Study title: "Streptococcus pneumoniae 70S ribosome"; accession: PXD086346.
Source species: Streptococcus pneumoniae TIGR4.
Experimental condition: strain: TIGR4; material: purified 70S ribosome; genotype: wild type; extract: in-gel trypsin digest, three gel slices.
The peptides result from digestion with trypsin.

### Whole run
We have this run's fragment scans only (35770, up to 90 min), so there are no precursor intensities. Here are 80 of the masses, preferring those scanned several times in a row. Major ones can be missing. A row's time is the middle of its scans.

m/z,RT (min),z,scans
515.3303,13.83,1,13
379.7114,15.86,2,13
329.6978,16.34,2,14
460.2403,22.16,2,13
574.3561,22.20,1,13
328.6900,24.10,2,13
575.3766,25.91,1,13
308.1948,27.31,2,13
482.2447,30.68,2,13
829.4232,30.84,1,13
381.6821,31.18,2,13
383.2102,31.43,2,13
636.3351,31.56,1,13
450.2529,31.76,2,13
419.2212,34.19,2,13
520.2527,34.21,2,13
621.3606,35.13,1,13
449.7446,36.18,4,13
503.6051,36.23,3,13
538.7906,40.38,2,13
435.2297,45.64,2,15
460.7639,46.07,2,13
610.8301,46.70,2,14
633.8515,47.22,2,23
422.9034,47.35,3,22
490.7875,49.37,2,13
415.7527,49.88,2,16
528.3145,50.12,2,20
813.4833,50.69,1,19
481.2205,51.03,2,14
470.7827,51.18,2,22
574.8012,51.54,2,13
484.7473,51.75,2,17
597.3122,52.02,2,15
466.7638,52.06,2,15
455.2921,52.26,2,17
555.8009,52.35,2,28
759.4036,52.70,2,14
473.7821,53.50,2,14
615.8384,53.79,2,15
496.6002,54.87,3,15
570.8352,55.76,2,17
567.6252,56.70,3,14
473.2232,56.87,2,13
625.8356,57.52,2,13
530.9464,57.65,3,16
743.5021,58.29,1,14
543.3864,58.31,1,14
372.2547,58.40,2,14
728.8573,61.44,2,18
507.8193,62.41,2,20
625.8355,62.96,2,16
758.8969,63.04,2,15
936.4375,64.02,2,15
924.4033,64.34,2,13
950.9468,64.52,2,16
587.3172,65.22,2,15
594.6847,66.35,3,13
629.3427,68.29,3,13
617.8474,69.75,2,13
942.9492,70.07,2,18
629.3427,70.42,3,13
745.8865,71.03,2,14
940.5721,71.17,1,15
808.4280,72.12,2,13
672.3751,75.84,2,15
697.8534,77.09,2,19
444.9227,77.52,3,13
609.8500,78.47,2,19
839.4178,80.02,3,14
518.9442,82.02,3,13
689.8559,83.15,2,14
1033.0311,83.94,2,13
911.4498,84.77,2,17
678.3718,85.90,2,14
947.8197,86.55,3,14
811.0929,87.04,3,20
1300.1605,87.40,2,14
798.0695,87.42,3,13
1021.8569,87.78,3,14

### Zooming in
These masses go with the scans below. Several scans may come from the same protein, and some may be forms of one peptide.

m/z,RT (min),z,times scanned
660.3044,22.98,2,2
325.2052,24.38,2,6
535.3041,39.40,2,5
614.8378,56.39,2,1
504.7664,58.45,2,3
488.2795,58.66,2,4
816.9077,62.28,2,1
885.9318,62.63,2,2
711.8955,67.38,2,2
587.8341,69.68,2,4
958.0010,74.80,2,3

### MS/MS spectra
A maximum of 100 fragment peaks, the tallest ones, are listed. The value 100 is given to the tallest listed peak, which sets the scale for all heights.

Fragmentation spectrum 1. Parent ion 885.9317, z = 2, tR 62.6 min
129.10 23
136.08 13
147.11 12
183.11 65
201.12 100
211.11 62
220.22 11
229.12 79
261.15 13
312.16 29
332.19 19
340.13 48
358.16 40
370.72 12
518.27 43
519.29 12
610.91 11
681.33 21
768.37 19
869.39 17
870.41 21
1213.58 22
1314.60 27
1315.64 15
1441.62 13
Peak identities:
129.10	y1-H2O
136.08	imm(Y)
147.11	y1
201.12	a2
211.11	b2-H2O
229.12	b2
261.15	y2
332.19	y3
358.16	b3
518.27	y4
681.33	y5
768.37	y6
1213.58	y11
Leading candidate: EVEVTGSTVTSYWANK, 0.99
Source protein: Penicillin-binding protein 1B (pbp1B, A0A0H2URX1)

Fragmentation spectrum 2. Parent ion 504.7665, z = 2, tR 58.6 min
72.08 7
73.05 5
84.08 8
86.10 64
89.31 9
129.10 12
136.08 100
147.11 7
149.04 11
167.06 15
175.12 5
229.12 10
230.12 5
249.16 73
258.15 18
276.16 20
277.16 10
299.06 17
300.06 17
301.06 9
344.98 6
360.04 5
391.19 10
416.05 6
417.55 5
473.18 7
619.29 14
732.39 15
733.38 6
Peak identities:
84.08	imm(K-NH3)
86.10	imm(L/I)
129.10	y1-H2O
136.08	imm(Y)
147.11	y1
229.12	internal ID
249.16	a2
258.15	y2-H2O
276.16	y2
277.16	b2
391.19	y3
619.29	y5
733.38	b6
Leading candidate: YIIDLDEK, 0.99
Source protein: Na/Pi cotransporter II-related protein (SP_0496, A0A0H2UNQ0)

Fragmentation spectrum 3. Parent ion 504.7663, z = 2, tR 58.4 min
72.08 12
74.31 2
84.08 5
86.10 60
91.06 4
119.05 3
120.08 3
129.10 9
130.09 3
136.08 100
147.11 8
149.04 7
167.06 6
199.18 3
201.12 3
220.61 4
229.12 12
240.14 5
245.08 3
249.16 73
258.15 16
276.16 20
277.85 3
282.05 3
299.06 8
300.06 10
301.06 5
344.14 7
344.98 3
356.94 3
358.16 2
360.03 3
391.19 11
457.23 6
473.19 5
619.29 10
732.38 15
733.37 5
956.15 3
Same precursor as scan 2 and at about the same time. Shared peaks include scan 2's b6, y1, y2, y3 and y5.
Peak identities:
84.08	imm(K-NH3)
86.10	imm(L/I)
129.10	y1-H2O
130.09	y1-NH3
136.08	imm(Y)
147.11	y1
229.12	internal ID
245.08	internal DE
249.16	a2
258.15	y2-H2O
276.16	y2
391.19	y3
457.23	internal IDLD
473.19	internal DLDE
619.29	y5
732.38	y6
733.37	b6
Leading candidate: YIIDLDEK, 0.98
Source protein: Na/Pi cotransporter II-related protein (SP_0496, A0A0H2UNQ0)

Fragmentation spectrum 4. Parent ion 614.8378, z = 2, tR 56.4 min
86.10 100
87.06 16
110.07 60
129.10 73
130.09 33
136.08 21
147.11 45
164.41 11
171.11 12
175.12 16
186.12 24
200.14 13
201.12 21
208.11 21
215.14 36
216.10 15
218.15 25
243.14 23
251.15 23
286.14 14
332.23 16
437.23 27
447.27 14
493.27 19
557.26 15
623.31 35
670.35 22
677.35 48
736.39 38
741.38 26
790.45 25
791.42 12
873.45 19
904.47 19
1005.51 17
Peak identities:
86.10	imm(L/I)
87.06	imm(N)
110.07	imm(H)
129.10	y1-H2O
130.09	y1-NH3
136.08	imm(Y)
147.11	y1
171.11	internal LG
200.14	y2-H2O
201.12	y2-NH3
215.14	a2
218.15	y2
243.14	b2
437.23	y8++
493.27	b4
623.31	y6
736.39	y7
873.45	y8
Leading candidate: ELLHLGNYAAK, 0.99
Source protein: Na/Pi cotransporter II-related protein (SP_0496, A0A0H2UNQ0)

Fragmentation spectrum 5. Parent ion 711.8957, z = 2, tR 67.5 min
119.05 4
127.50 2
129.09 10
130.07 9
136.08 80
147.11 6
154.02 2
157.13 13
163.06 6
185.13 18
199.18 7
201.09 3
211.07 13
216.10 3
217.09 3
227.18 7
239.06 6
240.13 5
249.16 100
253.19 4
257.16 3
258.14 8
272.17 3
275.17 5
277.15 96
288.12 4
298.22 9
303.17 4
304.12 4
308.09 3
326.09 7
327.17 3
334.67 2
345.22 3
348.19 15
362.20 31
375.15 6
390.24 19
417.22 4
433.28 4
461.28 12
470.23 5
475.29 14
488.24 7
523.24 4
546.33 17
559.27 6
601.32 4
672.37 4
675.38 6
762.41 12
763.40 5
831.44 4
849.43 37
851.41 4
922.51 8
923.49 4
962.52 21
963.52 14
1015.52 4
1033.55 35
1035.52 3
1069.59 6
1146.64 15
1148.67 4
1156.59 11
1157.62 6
Peak identities:
136.08	imm(Y)
147.11	y1
185.13	internal IA
199.18	internal LI-CO
201.09	internal EA
216.10	internal SQ
227.18	internal LI
249.16	a2
258.14	y2-NH3
275.17	y2
277.15	b2
288.12	internal SEA
298.22	internal LIA
362.20	y3
375.15	internal SSEA
390.24	b3
433.28	a4
461.28	b4
475.29	y4
546.33	y5
675.38	y6
762.41	y7
849.43	y8
962.52	y9
1033.55	y10
1146.64	y11
Leading candidate: YLIALSSEALSQK, 0.99
Source protein: Na/Pi cotransporter II-related protein (SP_0496, A0A0H2UNQ0)

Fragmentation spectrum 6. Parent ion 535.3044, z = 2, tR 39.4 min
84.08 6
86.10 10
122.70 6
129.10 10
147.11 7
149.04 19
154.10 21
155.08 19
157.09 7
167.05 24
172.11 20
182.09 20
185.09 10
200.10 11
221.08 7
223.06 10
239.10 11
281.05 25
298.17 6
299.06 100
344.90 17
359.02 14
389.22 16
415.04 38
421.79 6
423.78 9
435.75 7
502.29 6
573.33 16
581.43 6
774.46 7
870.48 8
Peak identities:
84.08	imm(K-NH3)
86.10	imm(L/I)
129.10	y1-H2O
147.11	y1
172.11	a2
182.09	b2-H2O
200.10	b2
389.22	y4
435.75	y9++
502.29	y5
573.33	y6
Leading candidate: QAPSIALGNAK, 0.99
Source protein: Na/Pi cotransporter II-related protein (SP_0496, A0A0H2UNQ0)

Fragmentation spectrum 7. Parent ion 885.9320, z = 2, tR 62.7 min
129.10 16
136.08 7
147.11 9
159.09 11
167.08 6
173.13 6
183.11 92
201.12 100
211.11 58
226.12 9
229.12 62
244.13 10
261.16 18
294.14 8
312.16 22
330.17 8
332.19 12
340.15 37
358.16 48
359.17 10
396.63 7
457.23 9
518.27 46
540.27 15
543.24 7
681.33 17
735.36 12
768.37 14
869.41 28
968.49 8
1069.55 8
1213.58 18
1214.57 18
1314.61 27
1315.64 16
The same precursor as scan 1 and at about the same time. The peaks in common include scan 1's b3, y1, y2, y3, y4, y5, y6 and y11.
Peak identities:
129.10	y1-H2O
136.08	imm(Y)
147.11	y1
159.09	imm(W)
201.12	a2
211.11	b2-H2O
229.12	b2
244.13	y2-NH3
261.16	y2
330.17	a3
332.19	y3
340.15	b3-H2O
358.16	b3
457.23	b4
518.27	y4
540.27	b5-H2O
681.33	y5
768.37	y6
869.41	y7
968.49	y8
1069.55	y9
1213.58	y11
1314.61	y12
Leading candidate: EVEVTGSTVTSYWANK, 0.99
Source protein: Penicillin-binding protein 1B (pbp1B, A0A0H2URX1)

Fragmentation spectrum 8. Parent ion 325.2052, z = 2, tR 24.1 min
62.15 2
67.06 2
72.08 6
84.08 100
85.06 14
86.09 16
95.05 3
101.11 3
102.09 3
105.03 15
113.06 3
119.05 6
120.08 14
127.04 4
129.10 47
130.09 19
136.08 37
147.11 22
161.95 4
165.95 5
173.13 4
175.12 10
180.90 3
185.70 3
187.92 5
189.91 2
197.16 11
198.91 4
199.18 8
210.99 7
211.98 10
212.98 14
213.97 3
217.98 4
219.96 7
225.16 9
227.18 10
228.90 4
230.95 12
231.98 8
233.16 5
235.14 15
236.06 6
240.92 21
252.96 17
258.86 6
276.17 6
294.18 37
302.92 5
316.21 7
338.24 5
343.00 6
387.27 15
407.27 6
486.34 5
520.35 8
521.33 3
Peak identities: -
Leading candidate: unidentified

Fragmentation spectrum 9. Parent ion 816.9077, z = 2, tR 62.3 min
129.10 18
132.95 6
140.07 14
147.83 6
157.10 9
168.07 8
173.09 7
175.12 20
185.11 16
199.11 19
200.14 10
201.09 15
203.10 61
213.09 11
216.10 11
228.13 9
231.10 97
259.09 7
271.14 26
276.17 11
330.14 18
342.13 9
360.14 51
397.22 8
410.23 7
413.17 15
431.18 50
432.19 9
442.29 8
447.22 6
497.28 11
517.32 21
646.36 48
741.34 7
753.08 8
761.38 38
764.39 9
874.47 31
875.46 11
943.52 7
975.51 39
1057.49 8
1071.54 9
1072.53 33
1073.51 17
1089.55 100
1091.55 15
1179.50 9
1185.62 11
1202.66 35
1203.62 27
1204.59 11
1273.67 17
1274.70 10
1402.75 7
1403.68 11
Peak identities:
173.09	internal EA-CO
175.12	y1
200.14	internal IN-CO
201.09	internal EA
203.10	a2
213.09	b2-H2O
216.10	internal NT
228.13	internal IN
231.10	b2
259.09	internal EE
276.17	y2
342.13	b3-H2O
360.14	b3
413.17	b4-H2O
431.18	b4
517.32	y4
646.36	y5
741.34	b7-H2O
761.38	y6
874.47	y7
975.51	y8
1071.54	y9-H2O
1072.53	y9-NH3
1089.55	y9
1185.62	y10-NH3
1202.66	y10
1273.67	y11
Leading candidate: TEEAINTIDEQLTR, 0.99
Source protein: Na/Pi cotransporter II-related protein (SP_0496, A0A0H2UNQ0)

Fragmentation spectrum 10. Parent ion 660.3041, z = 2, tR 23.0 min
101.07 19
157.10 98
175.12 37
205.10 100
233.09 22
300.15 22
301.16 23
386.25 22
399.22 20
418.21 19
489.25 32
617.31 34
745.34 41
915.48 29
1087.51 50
Peak identities:
101.07	imm(Q)
175.12	y1
205.10	a2
233.09	b2
300.15	y6-H2O++
418.21	y4
489.25	y5
617.31	y6
915.48	y9
1087.51	y11
Leading candidate: TMGDGLQQAAGDR, 0.99
Source protein: Na/Pi cotransporter II-related protein (SP_0496, A0A0H2UNQ0)

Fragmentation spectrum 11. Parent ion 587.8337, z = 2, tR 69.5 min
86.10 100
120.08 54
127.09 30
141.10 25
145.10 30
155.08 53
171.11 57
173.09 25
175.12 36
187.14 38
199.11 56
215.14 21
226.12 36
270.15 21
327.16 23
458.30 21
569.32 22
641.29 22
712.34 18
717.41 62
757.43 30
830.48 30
Peak identities:
86.10	imm(L/I)
145.10	a2
155.08	b2-H2O
171.11	internal GL
173.09	b2
175.12	y1
187.14	internal TI-CO
215.14	internal TI
226.12	b3-H2O
327.16	b4-H2O
458.30	y4
717.41	y6
830.48	y7
Leading candidate: ATATIMQGLLR, 0.99
Source protein: Penicillin-binding protein 1B (pbp1B, A0A0H2URX1)

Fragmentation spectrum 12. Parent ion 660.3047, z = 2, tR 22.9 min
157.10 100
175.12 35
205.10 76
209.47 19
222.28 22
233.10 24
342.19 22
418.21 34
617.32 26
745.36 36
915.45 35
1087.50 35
The same precursor as scan 10 and at about the same time. Shared peaks include scan 10's b2, y1, y4 and y11.
Peak identities:
175.12	y1
205.10	a2
233.10	b2
418.21	y4
745.36	y7
915.45	y9
1087.50	y11
Leading candidate: TMGDGLQQAAGDR, 0.90
Source protein: Na/Pi cotransporter II-related protein (SP_0496, A0A0H2UNQ0)

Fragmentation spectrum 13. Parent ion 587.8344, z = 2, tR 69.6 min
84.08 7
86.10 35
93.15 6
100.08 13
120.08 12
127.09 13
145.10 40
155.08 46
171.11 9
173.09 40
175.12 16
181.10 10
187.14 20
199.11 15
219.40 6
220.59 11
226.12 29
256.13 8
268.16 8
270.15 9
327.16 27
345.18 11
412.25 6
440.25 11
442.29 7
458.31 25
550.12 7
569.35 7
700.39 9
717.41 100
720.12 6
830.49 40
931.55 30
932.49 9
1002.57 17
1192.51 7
The same precursor as scan 11 and at about the same time. Shared peaks include that scan's b2, y1, y4, y6 and y7.
Peak identities:
86.10	imm(L/I)
145.10	a2
155.08	b2-H2O
171.11	internal GL
173.09	b2
175.12	y1
226.12	b3-H2O
327.16	b4-H2O
345.18	b4
440.25	b5-H2O
458.31	y4
569.35	y5-NH3
700.39	y6-NH3
717.41	y6
830.49	y7
931.55	y8
1002.57	y9
Leading candidate: ATATIMQGLLR, 0.99
Source protein: Penicillin-binding protein 1B (pbp1B, A0A0H2URX1)

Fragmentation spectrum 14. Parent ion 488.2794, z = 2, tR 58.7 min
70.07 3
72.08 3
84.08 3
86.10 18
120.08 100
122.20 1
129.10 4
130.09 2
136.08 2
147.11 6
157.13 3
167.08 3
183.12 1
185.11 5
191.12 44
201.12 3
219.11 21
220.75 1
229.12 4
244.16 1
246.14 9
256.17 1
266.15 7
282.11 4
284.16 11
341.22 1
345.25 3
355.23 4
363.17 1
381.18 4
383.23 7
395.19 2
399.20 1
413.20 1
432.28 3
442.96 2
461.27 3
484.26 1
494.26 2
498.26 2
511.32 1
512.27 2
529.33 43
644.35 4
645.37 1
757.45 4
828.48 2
Peak identities:
70.07	imm(P)
72.08	imm(V)
84.08	imm(K-NH3)
86.10	imm(L/I)
120.08	imm(F)
129.10	y1-H2O
130.09	y1-NH3
147.11	y1
191.12	a2
201.12	internal LD-CO
219.11	b2
229.12	internal LD
256.17	y5-H2O++
266.15	internal PSV-H2O
284.16	internal PSV
345.25	y3
383.23	internal PSVV
432.28	y4
511.32	y5-H2O
529.33	y5
757.45	y7
828.48	y8
Leading candidate: FALDPSVVK, 0.99
Source protein: Penicillin-binding protein 1B (pbp1B, A0A0H2URX1)

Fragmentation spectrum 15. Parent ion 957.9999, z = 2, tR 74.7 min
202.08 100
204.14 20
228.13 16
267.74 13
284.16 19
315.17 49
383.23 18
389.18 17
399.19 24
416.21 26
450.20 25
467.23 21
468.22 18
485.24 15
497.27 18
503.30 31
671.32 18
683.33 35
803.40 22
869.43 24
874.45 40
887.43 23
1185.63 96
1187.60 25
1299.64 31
Peak identities:
202.08	b2
204.14	y2
228.13	internal NL
315.17	b3
383.23	internal PTLA
399.19	b4-NH3
416.21	b4
485.24	b5-H2O
497.27	internal PTLAN
503.30	y4
803.40	y7
874.45	y8
1185.63	y11
Leading candidate: SNLTSLNPTLANADWIGK, 0.90
Source protein: Penicillin-binding protein 1B (pbp1B, A0A0H2URX1)

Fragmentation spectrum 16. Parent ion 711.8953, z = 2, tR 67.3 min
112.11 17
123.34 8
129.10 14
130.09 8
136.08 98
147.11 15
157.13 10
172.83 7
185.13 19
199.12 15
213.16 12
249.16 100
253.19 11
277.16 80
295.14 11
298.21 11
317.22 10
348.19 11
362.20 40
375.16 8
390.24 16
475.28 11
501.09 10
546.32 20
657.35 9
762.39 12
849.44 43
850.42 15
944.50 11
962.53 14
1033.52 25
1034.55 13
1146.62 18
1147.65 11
The same precursor as scan 5 and at about the same time. Shared peaks include scan 5's b3, y1, y3, y4, y5, y7, y8 and y9.
Peak identities:
129.10	y1-H2O
130.09	y1-NH3
136.08	imm(Y)
147.11	y1
157.13	internal IA-CO
185.13	internal IA
249.16	a2
277.16	b2
298.21	internal LIA
362.20	y3
390.24	b3
475.28	y4
546.32	y5
657.35	y6-H2O
762.39	y7
849.44	y8
944.50	y9-H2O
962.53	y9
1146.62	y11
Leading candidate: YLIALSSEALSQK, 0.99
Source protein: Na/Pi cotransporter II-related protein (SP_0496, A0A0H2UNQ0)

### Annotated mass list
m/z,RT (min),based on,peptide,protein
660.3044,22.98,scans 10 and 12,TMGDGLQQAAGDR,Na/Pi cotransporter II-related protein (A0A0H2UNQ0)
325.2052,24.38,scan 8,not assigned,-
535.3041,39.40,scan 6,QAPSIALGNAK,Na/Pi cotransporter II-related protein (A0A0H2UNQ0)
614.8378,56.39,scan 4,ELLHLGNYAAK,Na/Pi cotransporter II-related protein (A0A0H2UNQ0)
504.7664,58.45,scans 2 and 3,YIIDLDEK,Na/Pi cotransporter II-related protein (A0A0H2UNQ0)
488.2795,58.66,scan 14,FALDPSVVK,pbp1B
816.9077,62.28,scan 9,TEEAINTIDEQLTR,Na/Pi cotransporter II-related protein (A0A0H2UNQ0)
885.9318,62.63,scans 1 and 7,EVEVTGSTVTSYWANK,pbp1B
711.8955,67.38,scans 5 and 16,YLIALSSEALSQK,Na/Pi cotransporter II-related protein (A0A0H2UNQ0)
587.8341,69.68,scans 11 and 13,ATATIMQGLLR,pbp1B
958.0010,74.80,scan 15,SNLTSLNPTLANADWIGK,pbp1B

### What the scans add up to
- Scans 1, 7, 11, 13, 14 and 15: 4 peptides of Penicillin-binding protein 1B (pbp1B, A0A0H2URX1). These scans cover residues 611-621, 634-651, 717-725 and 745-760 of its 821 residues.
- Scans 2, 3, 4, 5, 6, 9, 10, 12 and 16: 6 peptides of Na/Pi cotransporter II-related protein (SP_0496, A0A0H2UNQ0). These scans cover residues 25-37, 335-345, 347-357, 365-372 and 380-406 of its 543 residues.